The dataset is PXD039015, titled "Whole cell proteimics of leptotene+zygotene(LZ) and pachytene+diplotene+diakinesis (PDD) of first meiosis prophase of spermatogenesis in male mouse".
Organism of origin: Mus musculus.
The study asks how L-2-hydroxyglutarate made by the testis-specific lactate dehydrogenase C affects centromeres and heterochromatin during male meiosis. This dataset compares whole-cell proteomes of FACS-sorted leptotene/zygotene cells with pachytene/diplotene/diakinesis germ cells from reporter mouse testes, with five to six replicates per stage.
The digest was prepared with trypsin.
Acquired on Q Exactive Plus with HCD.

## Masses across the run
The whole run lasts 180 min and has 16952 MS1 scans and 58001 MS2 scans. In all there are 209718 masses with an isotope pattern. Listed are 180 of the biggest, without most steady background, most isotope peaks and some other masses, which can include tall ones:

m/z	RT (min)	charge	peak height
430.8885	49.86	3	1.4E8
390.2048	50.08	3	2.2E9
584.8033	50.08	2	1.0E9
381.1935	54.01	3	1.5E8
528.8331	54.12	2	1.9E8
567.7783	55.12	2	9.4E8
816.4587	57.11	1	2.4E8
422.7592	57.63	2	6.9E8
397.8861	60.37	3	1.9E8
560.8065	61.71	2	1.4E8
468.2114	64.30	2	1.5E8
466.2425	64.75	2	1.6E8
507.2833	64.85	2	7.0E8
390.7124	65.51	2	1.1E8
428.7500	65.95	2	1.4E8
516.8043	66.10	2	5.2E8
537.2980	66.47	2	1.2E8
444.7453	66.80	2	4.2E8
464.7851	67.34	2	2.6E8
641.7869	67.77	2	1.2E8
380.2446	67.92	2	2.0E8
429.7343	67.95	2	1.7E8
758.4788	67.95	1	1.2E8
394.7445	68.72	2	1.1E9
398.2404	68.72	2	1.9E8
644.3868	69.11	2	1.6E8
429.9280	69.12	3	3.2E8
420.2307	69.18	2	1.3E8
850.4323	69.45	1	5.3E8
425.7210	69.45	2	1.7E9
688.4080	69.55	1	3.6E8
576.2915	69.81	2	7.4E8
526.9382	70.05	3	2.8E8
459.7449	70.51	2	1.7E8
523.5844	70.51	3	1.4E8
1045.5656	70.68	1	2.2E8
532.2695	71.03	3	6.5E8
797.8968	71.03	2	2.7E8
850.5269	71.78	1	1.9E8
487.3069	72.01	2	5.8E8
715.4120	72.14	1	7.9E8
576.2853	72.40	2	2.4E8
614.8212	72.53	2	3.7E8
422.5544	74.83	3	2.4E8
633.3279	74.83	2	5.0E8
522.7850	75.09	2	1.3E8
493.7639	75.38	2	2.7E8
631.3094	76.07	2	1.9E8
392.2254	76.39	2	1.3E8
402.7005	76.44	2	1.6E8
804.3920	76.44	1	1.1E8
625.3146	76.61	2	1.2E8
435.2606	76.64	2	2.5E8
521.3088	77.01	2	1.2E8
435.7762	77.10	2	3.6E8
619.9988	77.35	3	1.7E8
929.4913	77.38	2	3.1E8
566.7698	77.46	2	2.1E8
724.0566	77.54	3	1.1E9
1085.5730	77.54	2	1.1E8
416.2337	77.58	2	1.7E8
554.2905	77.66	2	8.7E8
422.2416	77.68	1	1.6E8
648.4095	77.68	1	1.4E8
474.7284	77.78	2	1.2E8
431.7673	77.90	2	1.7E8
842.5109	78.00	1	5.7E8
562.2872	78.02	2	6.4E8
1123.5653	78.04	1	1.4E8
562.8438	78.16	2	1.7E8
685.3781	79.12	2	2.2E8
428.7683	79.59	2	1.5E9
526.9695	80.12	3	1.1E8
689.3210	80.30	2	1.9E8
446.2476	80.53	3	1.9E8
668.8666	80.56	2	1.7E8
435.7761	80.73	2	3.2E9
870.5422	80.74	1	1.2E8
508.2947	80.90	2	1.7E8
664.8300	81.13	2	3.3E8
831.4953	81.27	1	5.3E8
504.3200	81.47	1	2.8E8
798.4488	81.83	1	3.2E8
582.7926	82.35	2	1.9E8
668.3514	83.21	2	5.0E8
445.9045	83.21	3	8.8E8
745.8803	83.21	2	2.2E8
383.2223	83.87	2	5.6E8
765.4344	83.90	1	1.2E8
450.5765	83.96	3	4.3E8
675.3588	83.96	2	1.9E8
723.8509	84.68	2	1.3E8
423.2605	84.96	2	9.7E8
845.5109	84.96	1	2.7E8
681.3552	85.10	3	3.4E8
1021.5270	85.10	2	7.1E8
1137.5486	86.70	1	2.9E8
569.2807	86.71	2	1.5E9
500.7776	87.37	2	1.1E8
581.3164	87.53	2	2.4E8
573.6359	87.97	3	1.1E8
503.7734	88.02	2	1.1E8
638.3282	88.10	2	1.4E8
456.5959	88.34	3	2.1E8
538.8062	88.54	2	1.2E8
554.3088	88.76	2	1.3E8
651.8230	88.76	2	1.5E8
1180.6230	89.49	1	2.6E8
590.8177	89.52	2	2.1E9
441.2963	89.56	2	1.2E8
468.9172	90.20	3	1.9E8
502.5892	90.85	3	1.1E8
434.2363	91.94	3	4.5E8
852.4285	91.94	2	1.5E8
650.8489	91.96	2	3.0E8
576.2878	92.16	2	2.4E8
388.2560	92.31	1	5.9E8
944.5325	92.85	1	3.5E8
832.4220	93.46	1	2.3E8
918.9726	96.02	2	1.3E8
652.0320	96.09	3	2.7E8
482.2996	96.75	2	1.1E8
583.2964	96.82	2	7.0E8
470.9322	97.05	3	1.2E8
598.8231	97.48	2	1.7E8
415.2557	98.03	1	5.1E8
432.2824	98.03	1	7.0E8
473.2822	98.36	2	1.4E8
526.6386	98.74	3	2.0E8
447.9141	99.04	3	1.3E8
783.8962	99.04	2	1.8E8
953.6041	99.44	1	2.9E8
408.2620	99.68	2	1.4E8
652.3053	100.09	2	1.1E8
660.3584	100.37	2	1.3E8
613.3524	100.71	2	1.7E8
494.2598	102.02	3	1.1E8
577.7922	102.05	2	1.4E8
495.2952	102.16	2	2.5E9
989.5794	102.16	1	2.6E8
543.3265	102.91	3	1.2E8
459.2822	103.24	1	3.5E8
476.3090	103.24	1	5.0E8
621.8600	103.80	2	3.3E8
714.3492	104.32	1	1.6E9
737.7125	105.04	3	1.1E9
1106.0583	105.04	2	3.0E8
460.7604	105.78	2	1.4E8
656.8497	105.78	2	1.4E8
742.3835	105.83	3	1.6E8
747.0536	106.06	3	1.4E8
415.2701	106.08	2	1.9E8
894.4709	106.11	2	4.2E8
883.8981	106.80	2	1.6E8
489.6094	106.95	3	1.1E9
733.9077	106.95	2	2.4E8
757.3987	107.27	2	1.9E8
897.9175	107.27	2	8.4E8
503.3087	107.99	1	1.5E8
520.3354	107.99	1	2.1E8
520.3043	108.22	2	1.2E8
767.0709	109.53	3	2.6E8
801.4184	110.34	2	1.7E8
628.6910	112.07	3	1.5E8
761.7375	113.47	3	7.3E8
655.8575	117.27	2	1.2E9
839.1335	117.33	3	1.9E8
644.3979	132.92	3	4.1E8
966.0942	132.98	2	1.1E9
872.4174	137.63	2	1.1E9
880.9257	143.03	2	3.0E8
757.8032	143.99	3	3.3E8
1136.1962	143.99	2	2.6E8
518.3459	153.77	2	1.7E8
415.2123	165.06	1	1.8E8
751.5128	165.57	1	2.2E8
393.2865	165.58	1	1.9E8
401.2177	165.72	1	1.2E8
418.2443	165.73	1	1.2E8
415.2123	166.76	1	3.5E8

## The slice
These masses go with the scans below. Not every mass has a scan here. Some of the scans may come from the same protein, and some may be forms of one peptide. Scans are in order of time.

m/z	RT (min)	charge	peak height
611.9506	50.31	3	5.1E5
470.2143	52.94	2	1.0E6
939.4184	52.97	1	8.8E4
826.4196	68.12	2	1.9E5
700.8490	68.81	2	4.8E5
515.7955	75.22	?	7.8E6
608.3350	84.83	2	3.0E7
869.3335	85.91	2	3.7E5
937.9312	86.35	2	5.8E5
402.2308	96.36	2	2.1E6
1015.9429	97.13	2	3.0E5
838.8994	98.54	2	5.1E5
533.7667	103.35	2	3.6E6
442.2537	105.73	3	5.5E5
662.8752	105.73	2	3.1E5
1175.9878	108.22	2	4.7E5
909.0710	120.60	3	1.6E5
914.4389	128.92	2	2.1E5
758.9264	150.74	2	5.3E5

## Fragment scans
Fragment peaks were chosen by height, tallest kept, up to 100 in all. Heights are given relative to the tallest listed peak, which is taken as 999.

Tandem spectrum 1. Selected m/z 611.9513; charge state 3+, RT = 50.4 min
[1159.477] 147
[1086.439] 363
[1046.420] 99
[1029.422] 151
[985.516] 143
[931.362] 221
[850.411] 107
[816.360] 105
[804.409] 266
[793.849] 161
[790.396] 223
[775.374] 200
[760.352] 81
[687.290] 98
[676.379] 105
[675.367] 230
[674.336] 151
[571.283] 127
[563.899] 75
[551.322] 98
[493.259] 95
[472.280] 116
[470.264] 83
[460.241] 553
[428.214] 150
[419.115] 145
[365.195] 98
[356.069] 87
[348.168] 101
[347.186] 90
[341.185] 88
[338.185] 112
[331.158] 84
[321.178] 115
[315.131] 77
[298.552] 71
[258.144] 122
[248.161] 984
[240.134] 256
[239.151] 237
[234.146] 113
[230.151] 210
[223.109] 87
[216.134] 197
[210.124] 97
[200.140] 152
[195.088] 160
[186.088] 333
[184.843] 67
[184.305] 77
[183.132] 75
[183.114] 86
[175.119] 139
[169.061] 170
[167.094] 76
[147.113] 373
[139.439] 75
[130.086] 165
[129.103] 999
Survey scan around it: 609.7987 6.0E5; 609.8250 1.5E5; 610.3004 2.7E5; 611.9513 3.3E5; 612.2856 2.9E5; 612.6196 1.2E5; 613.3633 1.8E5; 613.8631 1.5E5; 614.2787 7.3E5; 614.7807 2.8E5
Call: GQEKDEEDLDSKPDTK
Reliability: 99%
Peak assignments: 129.103 [y1-H2O], 130.086 [y1-NH3], 147.113 [y1], 169.061 [b2-NH3], 186.088 [b2], 216.134 [internal-SK], 230.151 [y2-H2O], 240.134 [internal-EK-H2O], 248.161 [y2], 258.144 [internal-EK], 315.131 [b3], 338.185 [y6++], 341.185 [internal-KPD], 428.214 [internal-DSKP], 460.241 [y4], 675.367 [y6], 687.290 [b6], 790.396 [y7], 793.849 [b14++], 931.362 [b8], 1159.477 [b10]

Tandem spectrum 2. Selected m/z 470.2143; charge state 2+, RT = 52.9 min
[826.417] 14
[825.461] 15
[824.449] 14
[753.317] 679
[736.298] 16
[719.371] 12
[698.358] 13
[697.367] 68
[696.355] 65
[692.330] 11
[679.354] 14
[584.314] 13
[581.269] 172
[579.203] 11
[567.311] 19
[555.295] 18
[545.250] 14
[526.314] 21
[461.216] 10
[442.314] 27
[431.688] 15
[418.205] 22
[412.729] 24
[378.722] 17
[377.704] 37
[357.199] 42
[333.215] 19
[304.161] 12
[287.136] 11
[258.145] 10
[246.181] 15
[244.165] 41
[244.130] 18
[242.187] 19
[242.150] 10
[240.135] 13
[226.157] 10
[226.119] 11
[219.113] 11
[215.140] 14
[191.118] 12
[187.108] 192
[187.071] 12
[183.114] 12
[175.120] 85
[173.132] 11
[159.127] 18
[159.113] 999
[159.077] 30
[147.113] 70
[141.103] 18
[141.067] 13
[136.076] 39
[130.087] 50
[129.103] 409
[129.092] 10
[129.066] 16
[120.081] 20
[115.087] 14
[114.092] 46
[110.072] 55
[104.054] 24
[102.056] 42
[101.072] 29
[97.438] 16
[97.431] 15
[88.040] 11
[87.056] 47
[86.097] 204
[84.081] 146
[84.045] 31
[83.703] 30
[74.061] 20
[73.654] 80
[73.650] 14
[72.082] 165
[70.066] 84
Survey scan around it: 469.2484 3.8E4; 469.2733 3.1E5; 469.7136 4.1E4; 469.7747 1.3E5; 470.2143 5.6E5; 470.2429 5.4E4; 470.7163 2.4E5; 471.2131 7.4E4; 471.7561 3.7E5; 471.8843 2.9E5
Call: SVGDYNER
Reliability: 99%
Peak assignments: 72.082 [imm(V)], 84.045 [imm(E-H2O)], 87.056 [imm(N)], 88.040 [imm(D)], 102.056 [imm(E)], 136.076 [imm(Y)], 159.113 [a2], 175.120 [y1], 187.108 [b2], 226.119 [b3-H2O], 244.130 [b3], 287.136 [y2-NH3], 304.161 [y2], 418.205 [y3], 581.269 [y4], 736.298 [y6-NH3], 753.317 [y6]

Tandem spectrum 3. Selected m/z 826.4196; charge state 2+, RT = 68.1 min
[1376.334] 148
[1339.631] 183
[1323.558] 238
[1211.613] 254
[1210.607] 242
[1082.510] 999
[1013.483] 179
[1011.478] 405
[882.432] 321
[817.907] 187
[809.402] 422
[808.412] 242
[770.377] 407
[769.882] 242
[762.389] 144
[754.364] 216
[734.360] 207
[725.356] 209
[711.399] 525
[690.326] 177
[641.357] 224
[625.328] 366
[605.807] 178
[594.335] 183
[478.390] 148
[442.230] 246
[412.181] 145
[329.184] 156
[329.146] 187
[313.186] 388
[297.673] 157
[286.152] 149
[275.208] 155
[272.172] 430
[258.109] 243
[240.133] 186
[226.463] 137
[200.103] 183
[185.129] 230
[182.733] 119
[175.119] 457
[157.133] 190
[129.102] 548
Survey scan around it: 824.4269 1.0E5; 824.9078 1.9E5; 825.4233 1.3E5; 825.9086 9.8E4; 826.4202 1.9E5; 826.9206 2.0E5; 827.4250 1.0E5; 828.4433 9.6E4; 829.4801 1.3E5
Call: IAQEKAEQESSLYR
Reliability: 99%
Peak assignments: 157.133 [a2], 175.119 [y1], 185.129 [b2], 200.103 [internal-AQ], 258.109 [internal-QE], 313.186 [b3], 329.146 [internal-AQE], 329.184 [internal-EKA], 442.230 [b4], 605.807 [y10++], 625.328 [y5], 641.357 [b6], 725.356 [y12-H2O++], 734.360 [y12++], 754.364 [y6], 769.882 [y13++], 770.377 [y13++ isotope], 817.907 [precursor-NH3++], 882.432 [y7], 1011.478 [y8], 1082.510 [y9], 1210.607 [y10], 1211.613 [y10 isotope], 1339.631 [y11]

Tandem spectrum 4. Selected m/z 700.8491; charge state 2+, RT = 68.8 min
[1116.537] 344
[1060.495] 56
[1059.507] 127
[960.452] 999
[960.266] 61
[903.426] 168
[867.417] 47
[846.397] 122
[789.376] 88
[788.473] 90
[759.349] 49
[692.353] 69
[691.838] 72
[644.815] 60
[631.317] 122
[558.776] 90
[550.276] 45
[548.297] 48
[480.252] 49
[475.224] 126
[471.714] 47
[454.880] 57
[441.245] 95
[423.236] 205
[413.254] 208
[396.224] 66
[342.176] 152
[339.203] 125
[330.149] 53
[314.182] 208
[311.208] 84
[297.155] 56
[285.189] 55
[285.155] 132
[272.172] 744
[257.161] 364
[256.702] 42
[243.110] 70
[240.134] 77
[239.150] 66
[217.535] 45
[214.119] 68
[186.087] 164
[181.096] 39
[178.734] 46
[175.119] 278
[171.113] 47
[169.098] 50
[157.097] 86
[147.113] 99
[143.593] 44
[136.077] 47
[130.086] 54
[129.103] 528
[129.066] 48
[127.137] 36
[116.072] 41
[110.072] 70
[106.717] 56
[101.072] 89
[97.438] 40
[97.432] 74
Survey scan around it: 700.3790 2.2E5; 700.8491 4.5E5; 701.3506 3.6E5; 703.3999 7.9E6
Call: GAGVGVGGGGTGVGGGER
Reliability: 99%
Peak assignments: 101.072 [a2], 129.066 [b2], 129.103 [internal-GV-CO], 157.097 [internal-GV], 175.119 [y1], 186.087 [b3], 214.119 [internal-GVG], 257.161 [a4], 285.155 [b4], 314.182 [a5], 342.176 [b5], 423.236 [b6-H2O], 441.245 [b6], 471.714 [y12-H2O++], 475.224 [y5], 480.252 [b7-H2O], 558.776 [y14++], 631.317 [y7], 691.838 [precursor-H2O++], 789.376 [y9], 846.397 [y10], 903.426 [y11], 960.452 [y12], 1059.507 [y13], 1116.537 [y14]

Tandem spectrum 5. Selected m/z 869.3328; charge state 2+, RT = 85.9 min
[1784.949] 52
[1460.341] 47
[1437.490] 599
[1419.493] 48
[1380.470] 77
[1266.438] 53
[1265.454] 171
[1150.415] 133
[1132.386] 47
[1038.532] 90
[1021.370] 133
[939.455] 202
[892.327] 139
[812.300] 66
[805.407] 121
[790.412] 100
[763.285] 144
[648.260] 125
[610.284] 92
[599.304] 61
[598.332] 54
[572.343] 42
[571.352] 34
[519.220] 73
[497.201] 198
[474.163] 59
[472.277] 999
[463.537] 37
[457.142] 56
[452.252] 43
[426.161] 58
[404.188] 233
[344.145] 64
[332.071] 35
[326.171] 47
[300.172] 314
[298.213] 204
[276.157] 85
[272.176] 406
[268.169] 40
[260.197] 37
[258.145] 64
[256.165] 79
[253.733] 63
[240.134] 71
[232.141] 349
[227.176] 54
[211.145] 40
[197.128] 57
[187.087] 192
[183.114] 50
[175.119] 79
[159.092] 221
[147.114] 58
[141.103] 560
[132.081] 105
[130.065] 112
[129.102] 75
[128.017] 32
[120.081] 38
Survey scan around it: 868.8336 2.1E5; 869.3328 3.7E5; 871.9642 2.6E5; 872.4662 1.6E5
Call: LWGDDEEEDEDGDGR isolated at M+1
Reliability: 99%
Peak assignments: 159.092 [imm(W)], 175.119 [y1], 232.141 [y2], 272.176 [a2], 300.172 [b2], 404.188 [y4], 474.163 [internal-WGDD], 519.220 [y5], 648.260 [y6], 763.285 [y7], 812.300 [y14++], 892.327 [y8], 1021.370 [y9], 1150.415 [y10], 1265.454 [y11], 1380.470 [y12], 1419.493 [y13-H2O], 1437.490 [y13]

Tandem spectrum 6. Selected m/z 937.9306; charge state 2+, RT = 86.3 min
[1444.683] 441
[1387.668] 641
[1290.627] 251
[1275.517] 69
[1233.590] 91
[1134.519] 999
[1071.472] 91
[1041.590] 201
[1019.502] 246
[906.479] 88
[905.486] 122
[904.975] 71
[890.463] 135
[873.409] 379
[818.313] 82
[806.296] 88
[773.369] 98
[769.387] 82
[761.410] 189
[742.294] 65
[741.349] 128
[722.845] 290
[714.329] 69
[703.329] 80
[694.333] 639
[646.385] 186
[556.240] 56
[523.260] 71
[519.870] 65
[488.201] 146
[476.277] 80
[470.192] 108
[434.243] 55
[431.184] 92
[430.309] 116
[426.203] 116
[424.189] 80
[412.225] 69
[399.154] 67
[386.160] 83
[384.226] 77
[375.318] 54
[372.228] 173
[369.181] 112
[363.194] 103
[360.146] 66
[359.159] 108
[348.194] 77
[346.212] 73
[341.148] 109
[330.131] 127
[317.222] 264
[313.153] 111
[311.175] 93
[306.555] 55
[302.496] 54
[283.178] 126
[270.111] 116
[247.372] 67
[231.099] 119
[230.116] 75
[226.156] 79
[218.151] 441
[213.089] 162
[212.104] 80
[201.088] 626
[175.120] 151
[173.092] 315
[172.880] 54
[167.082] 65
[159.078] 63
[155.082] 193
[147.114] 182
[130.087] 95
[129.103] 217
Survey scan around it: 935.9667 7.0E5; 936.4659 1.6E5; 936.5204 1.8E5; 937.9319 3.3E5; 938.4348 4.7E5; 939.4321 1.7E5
Call: AEETGPGVDEEDSELVAK
Reliability: 99%
Peak assignments: 129.103 [y1-H2O], 130.087 [y1-NH3], 147.114 [y1], 155.082 [internal-GP], 159.078 [internal-TG], 173.092 [a2], 201.088 [b2], 212.104 [internal-GPG], 213.089 [internal-ET-H2O], 218.151 [y2], 231.099 [internal-ET], 311.175 [internal-GPGV], 313.153 [internal-TGPG], 317.222 [y3], 330.131 [b3], 369.181 [internal-PGVD], 430.309 [y4], 431.184 [b4], 470.192 [b5-H2O], 488.201 [b5], 646.385 [y6], 694.333 [y13++], 714.329 [y14-NH3++], 722.845 [y14++], 741.349 [b8], 761.410 [y7], 773.369 [y15++], 873.409 [y8-NH3], 890.463 [y8], 1019.502 [y9], 1134.519 [y10], 1233.590 [y11], 1290.627 [y12], 1387.668 [y13], 1444.683 [y14]

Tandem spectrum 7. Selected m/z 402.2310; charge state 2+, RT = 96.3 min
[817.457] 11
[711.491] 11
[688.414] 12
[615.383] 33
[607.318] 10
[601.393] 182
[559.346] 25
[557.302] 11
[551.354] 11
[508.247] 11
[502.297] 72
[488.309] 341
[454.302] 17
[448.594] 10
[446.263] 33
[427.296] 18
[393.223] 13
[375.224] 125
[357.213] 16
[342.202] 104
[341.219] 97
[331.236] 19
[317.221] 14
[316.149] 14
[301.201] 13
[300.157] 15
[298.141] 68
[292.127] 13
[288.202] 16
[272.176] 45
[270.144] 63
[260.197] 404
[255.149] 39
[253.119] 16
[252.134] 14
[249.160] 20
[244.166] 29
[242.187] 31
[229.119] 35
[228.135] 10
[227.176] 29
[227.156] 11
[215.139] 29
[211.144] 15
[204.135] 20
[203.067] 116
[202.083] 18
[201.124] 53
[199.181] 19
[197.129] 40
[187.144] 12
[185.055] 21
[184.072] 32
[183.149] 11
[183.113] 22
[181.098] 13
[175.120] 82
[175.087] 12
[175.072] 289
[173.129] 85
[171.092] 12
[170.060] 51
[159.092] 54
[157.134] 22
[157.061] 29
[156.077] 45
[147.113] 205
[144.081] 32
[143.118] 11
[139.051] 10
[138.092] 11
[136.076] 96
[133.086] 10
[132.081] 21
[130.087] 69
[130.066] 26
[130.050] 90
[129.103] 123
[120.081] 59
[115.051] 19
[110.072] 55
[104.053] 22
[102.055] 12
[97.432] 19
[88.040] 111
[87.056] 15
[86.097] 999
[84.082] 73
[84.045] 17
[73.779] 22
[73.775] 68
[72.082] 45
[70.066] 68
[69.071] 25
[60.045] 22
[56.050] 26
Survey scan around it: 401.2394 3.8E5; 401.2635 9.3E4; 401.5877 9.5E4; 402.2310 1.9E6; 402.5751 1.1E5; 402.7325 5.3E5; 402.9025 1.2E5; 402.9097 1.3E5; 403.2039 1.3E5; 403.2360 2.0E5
Call: DSILDIK
Reliability: 65%
Alternative assignments: DSLIDLK (35%)
Peak assignments, taking the likeliest candidate: 60.045 [imm(S)], 84.082 [imm(K-NH3)], 86.097 [imm(L/I)], 88.040 [a1], 129.103 [y1-H2O], 130.087 [y1-NH3], 147.113 [y1], 173.129 [internal-SI-CO], 175.072 [a2], 183.113 [internal-SI-H2O], 185.055 [b2-H2O], 199.181 [internal-IL-CO], 201.124 [internal-SI], 203.067 [b2], 227.176 [internal-IL], 229.119 [internal-LD], 242.187 [y2-H2O], 260.197 [y2], 298.141 [b3-H2O], 301.201 [y5++], 316.149 [b3], 342.202 [internal-ILD], 357.213 [y3-H2O], 375.224 [y3], 393.223 [precursor-H2O++], 488.309 [y4], 601.393 [y5]

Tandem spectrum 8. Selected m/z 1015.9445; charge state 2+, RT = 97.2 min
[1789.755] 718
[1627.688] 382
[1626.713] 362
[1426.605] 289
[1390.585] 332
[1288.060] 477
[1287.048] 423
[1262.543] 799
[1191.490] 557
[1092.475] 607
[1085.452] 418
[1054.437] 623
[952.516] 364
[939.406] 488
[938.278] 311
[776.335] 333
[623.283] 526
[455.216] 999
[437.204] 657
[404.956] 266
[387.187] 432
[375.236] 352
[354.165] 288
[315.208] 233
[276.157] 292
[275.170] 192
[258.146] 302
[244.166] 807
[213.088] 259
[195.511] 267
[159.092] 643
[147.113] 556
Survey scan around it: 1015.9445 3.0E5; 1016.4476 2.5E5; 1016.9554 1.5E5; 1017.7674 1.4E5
Call: (pyro)-QLETWQAHDYGNAEEEK
Reliability: 99%
Peak assignments: 147.113 [y1], 159.092 [imm(W)], 258.146 [y2-H2O], 276.157 [y2], 354.165 [b3], 387.187 [y3-H2O], 437.204 [b4-H2O], 455.216 [b4], 623.283 [b5-H2O], 776.335 [y7], 939.406 [y8], 1054.437 [y9], 1092.475 [b9], 1191.490 [y10], 1262.543 [y11], 1390.585 [y12], 1426.605 [b12], 1789.755 [y15-NH3]

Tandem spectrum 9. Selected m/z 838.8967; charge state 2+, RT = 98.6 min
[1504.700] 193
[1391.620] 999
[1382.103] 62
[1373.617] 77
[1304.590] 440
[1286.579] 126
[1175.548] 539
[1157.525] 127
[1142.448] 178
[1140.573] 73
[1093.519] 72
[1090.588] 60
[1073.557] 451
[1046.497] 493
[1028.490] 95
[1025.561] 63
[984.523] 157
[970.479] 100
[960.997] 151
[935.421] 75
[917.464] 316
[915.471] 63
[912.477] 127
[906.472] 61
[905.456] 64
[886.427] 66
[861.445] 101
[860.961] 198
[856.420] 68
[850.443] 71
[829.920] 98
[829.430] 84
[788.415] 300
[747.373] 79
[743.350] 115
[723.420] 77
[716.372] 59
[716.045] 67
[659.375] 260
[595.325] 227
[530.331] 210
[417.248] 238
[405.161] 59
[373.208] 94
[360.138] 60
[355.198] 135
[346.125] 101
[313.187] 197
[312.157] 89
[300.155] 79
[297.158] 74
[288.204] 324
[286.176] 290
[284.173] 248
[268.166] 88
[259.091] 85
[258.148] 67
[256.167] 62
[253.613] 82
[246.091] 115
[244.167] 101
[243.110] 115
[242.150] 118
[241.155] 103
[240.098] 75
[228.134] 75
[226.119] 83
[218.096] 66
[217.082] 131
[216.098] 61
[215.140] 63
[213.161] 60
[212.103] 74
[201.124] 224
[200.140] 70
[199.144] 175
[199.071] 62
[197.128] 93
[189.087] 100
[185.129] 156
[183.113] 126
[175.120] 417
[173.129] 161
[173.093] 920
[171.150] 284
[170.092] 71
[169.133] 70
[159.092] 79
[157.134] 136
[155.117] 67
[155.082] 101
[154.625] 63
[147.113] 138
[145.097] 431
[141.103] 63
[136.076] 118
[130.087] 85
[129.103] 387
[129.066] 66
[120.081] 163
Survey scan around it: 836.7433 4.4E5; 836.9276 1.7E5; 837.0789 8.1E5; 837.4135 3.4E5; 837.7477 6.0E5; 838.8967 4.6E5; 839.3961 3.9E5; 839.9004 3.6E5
Call: TALSEEEEEELELR
Reliability: 99%
Peak assignments: 145.097 [a2], 155.082 [b2-H2O], 157.134 [internal-AL-CO], 173.093 [b2], 173.129 [internal-LS-CO], 175.120 [y1], 183.113 [internal-LS-H2O], 185.129 [internal-AL], 189.087 [internal-SE-CO], 199.071 [internal-SE-H2O], 201.124 [internal-LS], 217.082 [internal-SE], 259.091 [internal-EE], 268.166 [b3-H2O], 286.176 [b3], 288.204 [y2], 346.125 [internal-SEE], 355.198 [b4-H2O], 373.208 [b4], 417.248 [y3], 530.331 [y4], 659.375 [y5], 788.415 [y6], 917.464 [y7], 1028.490 [y8-H2O], 1046.497 [y8], 1157.525 [y9-H2O], 1175.548 [y9], 1286.579 [y10-H2O], 1304.590 [y10], 1373.617 [y11-H2O], 1391.620 [y11], 1504.700 [y12]

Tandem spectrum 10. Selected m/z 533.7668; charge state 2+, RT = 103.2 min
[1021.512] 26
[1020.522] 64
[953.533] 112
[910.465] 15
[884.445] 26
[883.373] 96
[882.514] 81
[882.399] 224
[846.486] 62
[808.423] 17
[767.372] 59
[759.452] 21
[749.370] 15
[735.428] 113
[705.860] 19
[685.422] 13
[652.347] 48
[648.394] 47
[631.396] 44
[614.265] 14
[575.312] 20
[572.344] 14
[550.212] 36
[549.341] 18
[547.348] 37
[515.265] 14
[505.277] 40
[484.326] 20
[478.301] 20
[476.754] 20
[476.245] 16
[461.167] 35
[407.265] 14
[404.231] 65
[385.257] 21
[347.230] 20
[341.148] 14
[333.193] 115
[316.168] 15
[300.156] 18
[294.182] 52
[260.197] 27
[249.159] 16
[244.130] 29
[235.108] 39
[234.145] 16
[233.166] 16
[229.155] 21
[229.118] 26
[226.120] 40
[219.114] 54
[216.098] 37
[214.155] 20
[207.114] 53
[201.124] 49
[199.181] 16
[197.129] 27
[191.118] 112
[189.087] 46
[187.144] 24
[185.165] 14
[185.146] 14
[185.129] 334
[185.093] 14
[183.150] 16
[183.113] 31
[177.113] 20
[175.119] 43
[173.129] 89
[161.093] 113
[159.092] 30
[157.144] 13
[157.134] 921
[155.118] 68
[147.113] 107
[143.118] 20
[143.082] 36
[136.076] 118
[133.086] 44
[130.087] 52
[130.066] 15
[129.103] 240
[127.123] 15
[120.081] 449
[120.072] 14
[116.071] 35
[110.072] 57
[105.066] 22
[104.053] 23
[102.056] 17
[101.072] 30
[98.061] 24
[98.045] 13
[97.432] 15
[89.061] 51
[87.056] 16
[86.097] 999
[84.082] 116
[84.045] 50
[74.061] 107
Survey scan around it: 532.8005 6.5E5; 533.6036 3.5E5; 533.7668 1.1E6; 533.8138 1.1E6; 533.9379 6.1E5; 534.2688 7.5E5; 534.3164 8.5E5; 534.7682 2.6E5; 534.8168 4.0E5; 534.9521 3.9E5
Call: AIDDFTAWK
Reliability: 99%
Peak assignments: 74.061 [imm(T)], 84.082 [imm(K-NH3)], 86.097 [imm(L/I)], 120.081 [imm(F)], 129.103 [y1-H2O], 130.087 [y1-NH3], 147.113 [y1], 157.134 [a2], 159.092 [imm(W)], 185.129 [b2], 201.124 [internal-ID-CO], 229.118 [internal-ID], 300.156 [b3], 316.168 [y2-NH3], 333.193 [y2], 404.231 [y3], 505.277 [y4], 652.347 [y5], 749.370 [y6-H2O], 767.372 [y6], 882.399 [y7]
Probably co-isolated: IAFSTSSLLK (2+), giving 260.197 [y2], 547.348 [y5], 648.394 [y6], 735.428 [y7], 953.533 [y9]

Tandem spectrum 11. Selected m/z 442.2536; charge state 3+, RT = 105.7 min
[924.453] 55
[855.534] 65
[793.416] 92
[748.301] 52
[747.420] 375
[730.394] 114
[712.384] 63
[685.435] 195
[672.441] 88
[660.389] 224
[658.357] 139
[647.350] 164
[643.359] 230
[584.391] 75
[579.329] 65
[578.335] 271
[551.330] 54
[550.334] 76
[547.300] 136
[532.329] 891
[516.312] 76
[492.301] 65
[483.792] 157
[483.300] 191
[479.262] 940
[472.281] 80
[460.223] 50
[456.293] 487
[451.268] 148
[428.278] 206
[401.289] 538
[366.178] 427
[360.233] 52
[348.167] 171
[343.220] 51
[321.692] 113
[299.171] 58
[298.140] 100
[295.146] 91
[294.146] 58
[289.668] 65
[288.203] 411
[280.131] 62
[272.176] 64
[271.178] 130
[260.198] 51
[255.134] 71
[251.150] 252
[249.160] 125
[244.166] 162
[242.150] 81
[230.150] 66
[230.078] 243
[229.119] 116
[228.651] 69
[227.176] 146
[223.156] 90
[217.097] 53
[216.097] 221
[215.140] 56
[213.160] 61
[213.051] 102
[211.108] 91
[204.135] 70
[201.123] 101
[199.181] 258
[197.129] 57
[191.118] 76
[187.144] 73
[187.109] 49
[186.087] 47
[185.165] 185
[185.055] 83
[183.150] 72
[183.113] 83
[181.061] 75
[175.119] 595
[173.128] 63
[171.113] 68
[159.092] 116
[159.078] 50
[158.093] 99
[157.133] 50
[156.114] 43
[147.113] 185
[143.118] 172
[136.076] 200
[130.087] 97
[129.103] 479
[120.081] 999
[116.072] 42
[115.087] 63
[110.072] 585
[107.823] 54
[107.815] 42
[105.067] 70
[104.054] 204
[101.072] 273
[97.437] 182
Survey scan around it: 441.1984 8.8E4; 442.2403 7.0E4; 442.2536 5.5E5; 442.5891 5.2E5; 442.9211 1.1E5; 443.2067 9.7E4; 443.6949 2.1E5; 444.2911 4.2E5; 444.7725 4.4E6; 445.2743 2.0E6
Call: HLDLVSQMIIR
Reliability: 99%
Peak assignments: 101.072 [imm(Q)], 104.054 [imm(M)], 110.072 [imm(H)], 158.093 [y1-NH3], 175.119 [y1], 185.165 [internal-LV-CO], 187.109 [internal-VS], 199.181 [internal-II-CO], 201.123 [internal-LD-CO], 213.160 [internal-LV], 216.097 [internal-SQ], 223.156 [a2], 227.176 [internal-II], 229.119 [internal-LD], 251.150 [b2], 271.178 [y2-NH3], 288.203 [y2], 289.668 [b5++], 348.167 [b3-H2O], 366.178 [b3], 401.289 [y3], 451.268 [a4], 460.223 [internal-SQMI], 479.262 [b4], 532.329 [y4], 550.334 [a5], 578.335 [b5], 643.359 [y5-NH3], 647.350 [b6-H2O], 660.389 [y5], 730.394 [y6-NH3], 747.420 [y6], 793.416 [b7], 924.453 [b8]

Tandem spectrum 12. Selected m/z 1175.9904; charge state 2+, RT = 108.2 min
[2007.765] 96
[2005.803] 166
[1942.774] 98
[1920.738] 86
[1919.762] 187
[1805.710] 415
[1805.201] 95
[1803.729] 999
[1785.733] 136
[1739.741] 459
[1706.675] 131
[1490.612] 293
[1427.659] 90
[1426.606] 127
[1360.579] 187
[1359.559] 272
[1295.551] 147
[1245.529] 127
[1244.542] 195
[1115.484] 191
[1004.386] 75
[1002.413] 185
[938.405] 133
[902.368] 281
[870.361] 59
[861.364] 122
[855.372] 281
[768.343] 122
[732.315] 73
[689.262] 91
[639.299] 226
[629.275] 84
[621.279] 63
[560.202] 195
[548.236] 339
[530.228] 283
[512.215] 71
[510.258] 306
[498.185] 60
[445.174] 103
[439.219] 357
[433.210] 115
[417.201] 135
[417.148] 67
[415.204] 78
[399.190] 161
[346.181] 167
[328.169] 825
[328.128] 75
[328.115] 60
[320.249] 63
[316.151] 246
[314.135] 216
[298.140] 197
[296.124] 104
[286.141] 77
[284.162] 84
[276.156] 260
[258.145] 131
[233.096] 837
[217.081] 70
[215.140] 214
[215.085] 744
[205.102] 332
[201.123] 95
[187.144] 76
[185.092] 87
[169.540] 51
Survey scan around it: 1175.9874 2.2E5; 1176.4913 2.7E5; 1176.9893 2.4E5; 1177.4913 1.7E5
Call: MTLSDPSEMDELM(ox)SEEAYEK
Reliability: 99%
Peak assignments: 185.092 [internal-PS], 187.144 [internal-TL-CO], 201.123 [internal-LS], 205.102 [a2], 215.085 [b2-H2O], 215.140 [internal-TL], 217.081 [internal-SE], 233.096 [b2], 258.145 [y2-H2O], 276.156 [y2], 296.124 [internal-PSE-H2O], 298.140 [internal-LSD-H2O], 314.135 [internal-PSE], 316.151 [internal-LSD], 328.169 [b3-H2O], 346.181 [b3], 415.204 [b4-H2O], 417.201 [internal-TLSD], 433.210 [b4], 439.219 [y3], 445.174 [internal-PSEM], 510.258 [y4], 530.228 [b5-H2O], 548.236 [b5], 560.202 [internal-PSEMD], 621.279 [y5-H2O], 639.299 [y5], 732.315 [b7], 768.343 [y6], 855.372 [y7], 861.364 [b8], 902.368 [y15++], 938.405 [y8-CH4SO], 1002.413 [y8], 1115.484 [y9], 1244.542 [y10], 1359.559 [y11], 1426.606 [y12-CH4SO], 1490.612 [y12], 1706.675 [y14], 1739.741 [y15-CH4SO], 1785.733 [y15-H2O], 1803.729 [y15], 2005.803 [y17]

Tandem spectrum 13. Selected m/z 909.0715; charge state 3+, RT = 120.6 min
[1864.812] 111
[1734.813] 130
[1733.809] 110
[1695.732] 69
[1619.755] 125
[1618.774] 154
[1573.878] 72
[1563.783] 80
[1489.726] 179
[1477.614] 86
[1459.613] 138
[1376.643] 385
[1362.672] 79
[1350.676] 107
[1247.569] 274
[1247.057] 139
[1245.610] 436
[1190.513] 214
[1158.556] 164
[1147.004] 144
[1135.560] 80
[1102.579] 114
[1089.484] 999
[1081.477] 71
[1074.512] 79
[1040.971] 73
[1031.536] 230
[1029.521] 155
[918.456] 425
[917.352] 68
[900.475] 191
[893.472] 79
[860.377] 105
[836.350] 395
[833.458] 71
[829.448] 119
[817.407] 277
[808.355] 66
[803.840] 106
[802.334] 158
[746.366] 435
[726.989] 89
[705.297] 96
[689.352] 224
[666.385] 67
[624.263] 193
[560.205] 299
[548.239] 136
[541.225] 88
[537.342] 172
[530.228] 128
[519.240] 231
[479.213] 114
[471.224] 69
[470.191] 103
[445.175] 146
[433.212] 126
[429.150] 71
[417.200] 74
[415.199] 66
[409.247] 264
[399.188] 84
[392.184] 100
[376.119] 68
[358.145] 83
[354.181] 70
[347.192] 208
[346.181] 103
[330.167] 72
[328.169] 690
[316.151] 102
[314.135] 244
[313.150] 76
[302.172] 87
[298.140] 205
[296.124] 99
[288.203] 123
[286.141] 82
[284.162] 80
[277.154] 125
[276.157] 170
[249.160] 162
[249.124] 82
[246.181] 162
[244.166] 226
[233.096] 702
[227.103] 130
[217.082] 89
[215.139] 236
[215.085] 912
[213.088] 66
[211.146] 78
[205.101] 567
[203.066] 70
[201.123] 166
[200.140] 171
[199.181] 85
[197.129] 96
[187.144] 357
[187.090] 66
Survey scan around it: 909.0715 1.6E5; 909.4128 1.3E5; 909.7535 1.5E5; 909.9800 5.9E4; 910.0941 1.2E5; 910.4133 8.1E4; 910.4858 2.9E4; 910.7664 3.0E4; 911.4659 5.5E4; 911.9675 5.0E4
Relative to scan 12, the neutral mass is about 374.23 Da heavier. Recurring here: scan 12's b2, b3, b4 and b5. Moved by the same mass: that scan's y8 to 1376.643 (y11 here), y9 to 1489.726 (y12 here), y10 to 1618.774 (y13 here), y11 to 1733.809 (y14 here), y12 to 1864.812 (y15 here).
Call: MTLSDPSEMDELMSEEAYEKYVK
Reliability: 99%
Peak assignments: 187.144 [internal-TL-CO], 197.129 [internal-TL-H2O], 201.123 [internal-LS], 203.066 [internal-SD], 205.101 [a2], 213.088 [internal-DP], 215.085 [b2-H2O], 215.139 [internal-TL], 217.082 [internal-SE], 233.096 [b2], 246.181 [y2], 284.162 [internal-TLS-H2O], 296.124 [internal-PSE-H2O], 298.140 [internal-LSD-H2O], 302.172 [internal-TLS], 314.135 [internal-PSE], 316.151 [internal-LSD], 328.169 [b3-H2O], 346.181 [b3], 376.119 [internal-EMD], 409.247 [y3], 415.199 [b4-H2O], 417.200 [internal-TLSD], 433.212 [b4], 445.175 [internal-PSEM], 530.228 [b5-H2O], 537.342 [y4], 548.239 [b5], 560.205 [internal-PSEMD], 666.385 [y5], 829.448 [y6], 900.475 [y7], 1029.521 [y8], 1040.971 [y17++], 1089.484 [y18++], 1147.004 [y19++], 1158.556 [y9], 1190.513 [y20++], 1245.610 [y10], 1247.057 [y21++], 1247.569 [y21++ isotope], 1376.643 [y11], 1489.726 [y12], 1618.774 [y13], 1733.809 [y14], 1734.813 [y14 isotope], 1864.812 [y15]

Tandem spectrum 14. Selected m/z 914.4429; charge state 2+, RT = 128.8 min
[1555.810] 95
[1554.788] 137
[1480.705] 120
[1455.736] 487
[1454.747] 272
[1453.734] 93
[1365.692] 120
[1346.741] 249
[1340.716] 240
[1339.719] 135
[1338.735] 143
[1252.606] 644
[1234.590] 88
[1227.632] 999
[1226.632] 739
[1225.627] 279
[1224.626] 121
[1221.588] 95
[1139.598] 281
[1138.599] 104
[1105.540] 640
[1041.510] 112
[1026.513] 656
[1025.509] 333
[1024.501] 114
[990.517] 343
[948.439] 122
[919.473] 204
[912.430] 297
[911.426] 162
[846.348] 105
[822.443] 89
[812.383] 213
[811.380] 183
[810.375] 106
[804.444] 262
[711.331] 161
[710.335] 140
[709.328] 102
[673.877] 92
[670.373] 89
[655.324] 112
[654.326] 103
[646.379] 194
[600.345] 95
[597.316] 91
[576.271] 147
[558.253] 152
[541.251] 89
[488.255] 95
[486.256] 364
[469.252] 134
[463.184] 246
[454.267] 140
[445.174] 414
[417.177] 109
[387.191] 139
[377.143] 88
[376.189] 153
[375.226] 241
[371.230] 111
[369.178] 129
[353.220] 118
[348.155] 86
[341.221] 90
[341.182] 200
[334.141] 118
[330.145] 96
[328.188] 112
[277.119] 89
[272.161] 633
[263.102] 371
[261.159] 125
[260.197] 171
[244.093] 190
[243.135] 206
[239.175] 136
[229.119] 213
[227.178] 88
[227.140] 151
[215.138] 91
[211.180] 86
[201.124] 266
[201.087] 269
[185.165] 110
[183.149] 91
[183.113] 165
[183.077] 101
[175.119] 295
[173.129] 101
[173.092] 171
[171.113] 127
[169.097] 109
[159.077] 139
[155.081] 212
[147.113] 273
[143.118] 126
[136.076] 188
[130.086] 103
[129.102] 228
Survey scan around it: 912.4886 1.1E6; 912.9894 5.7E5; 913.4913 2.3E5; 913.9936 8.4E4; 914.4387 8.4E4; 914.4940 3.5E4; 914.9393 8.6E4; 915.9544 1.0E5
Call: EAFDLFDADGTGTIDIK
Reliability: 99%
Peak assignments: 129.102 [y1-H2O], 130.086 [y1-NH3], 147.113 [y1], 173.092 [a2], 183.077 [b2-H2O], 201.087 [b2], 244.093 [internal-ADG], 260.197 [y2], 272.161 [internal-GTI], 330.145 [b3-H2O], 334.141 [internal-AFD], 348.155 [b3], 375.226 [y3], 376.189 [internal-FDL], 387.191 [internal-GTID], 445.174 [b4-H2O], 463.184 [b4], 558.253 [b5-H2O], 576.271 [b5], 646.379 [y6], 804.444 [y8], 919.473 [y9], 990.517 [y10], 1105.540 [y11], 1234.590 [y12-H2O], 1252.606 [y12], 1365.692 [y13], 1480.705 [y14]

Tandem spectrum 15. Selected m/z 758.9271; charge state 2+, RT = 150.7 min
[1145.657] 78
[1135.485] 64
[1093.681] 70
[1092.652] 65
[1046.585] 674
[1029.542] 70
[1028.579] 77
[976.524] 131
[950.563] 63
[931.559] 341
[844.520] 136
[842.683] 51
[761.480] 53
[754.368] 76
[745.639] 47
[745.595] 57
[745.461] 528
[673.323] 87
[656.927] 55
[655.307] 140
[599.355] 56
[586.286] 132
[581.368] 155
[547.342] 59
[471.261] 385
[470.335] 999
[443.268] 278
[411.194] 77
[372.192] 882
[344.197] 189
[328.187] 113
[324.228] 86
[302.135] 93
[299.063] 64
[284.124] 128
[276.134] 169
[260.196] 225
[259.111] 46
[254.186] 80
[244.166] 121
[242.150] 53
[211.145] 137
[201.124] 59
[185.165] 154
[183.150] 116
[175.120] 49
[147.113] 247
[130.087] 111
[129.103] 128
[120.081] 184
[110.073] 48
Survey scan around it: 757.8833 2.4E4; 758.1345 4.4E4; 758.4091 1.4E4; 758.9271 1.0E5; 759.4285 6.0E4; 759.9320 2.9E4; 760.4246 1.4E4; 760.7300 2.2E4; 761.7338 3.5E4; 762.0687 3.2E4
Call: (pyro)-QFLVDSVFQPILK
Reliability: 99%
Peak assignments: 120.081 [imm(F)], 129.103 [y1-H2O], 130.087 [y1-NH3], 147.113 [y1], 183.150 [internal-PI-CO], 211.145 [internal-PI], 259.111 [b2], 260.196 [y2], 276.134 [internal-FQ], 284.124 [internal-VDS-H2O], 302.135 [internal-VDS], 324.228 [internal-PIL], 328.187 [internal-LVD], 344.197 [a3], 372.192 [b3], 443.268 [a4], 470.335 [y4], 471.261 [b4], 581.368 [y5-NH3], 586.286 [b5], 655.307 [b6-H2O], 673.323 [b6], 745.461 [y6], 754.368 [b7-H2O], 844.520 [y7], 931.559 [y8], 1028.579 [y9-H2O], 1046.585 [y9], 1145.657 [y10]

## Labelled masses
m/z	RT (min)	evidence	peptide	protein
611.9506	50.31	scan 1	GQEKDEEDLDSKPDTK	Mdn1
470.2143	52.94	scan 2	SVGDYNER	Mdn1
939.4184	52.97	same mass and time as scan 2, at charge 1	SVGDYNER	Mdn1
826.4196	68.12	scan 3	IAQEKAEQESSLYR	Mdn1
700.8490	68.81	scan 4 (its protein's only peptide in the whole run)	GAGVGVGGGGTGVGGGER	Otud5 (rests on one peptide)
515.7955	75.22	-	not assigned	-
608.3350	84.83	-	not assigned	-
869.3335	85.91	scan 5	LWGDDEEEDEDGDGR isolated at M+1	Mdn1
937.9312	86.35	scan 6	AEETGPGVDEEDSELVAK	Mdn1
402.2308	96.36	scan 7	DSILDIK (I or L uncertain)	Mdn1
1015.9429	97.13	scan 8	(pyro)-QLETWQAHDYGNAEEEK	Mdn1
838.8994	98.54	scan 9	TALSEEEEEELELR	Mdn1
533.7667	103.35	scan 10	AIDDFTAWK	Mdn1
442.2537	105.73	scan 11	HLDLVSQMIIR	Mdn1
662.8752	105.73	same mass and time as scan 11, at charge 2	HLDLVSQMIIR	Mdn1
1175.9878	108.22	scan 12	MTLSDPSEMDELM(ox)SEEAYEK	Gcsh
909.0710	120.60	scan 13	MTLSDPSEMDELMSEEAYEKYVK	Gcsh
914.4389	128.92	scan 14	EAFDLFDADGTGTIDIK	Cetn2
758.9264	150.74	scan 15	(pyro)-QFLVDSVFQPILK	Mdn1

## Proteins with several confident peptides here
- Scans 1, 2, 3, 5, 6, 7, 8, 9, 10, 11 and 15: 11 peptides of Midasin (Mdn1, A2ANY6). These scans cover residues 3532-3545, 3553-3566, 3791-3801, 4463-4471, 4702-4717, 4773-4805, 5106-5113, 5260-5272, 5284-5300 and 5528-5534 of its 5589 residues.
- Scans 12 and 13: 2 peptides of Glycine cleavage system H protein, mitochondrial (Gcsh, Q91WK5). These scans cover residues 144-166 of its 170 residues.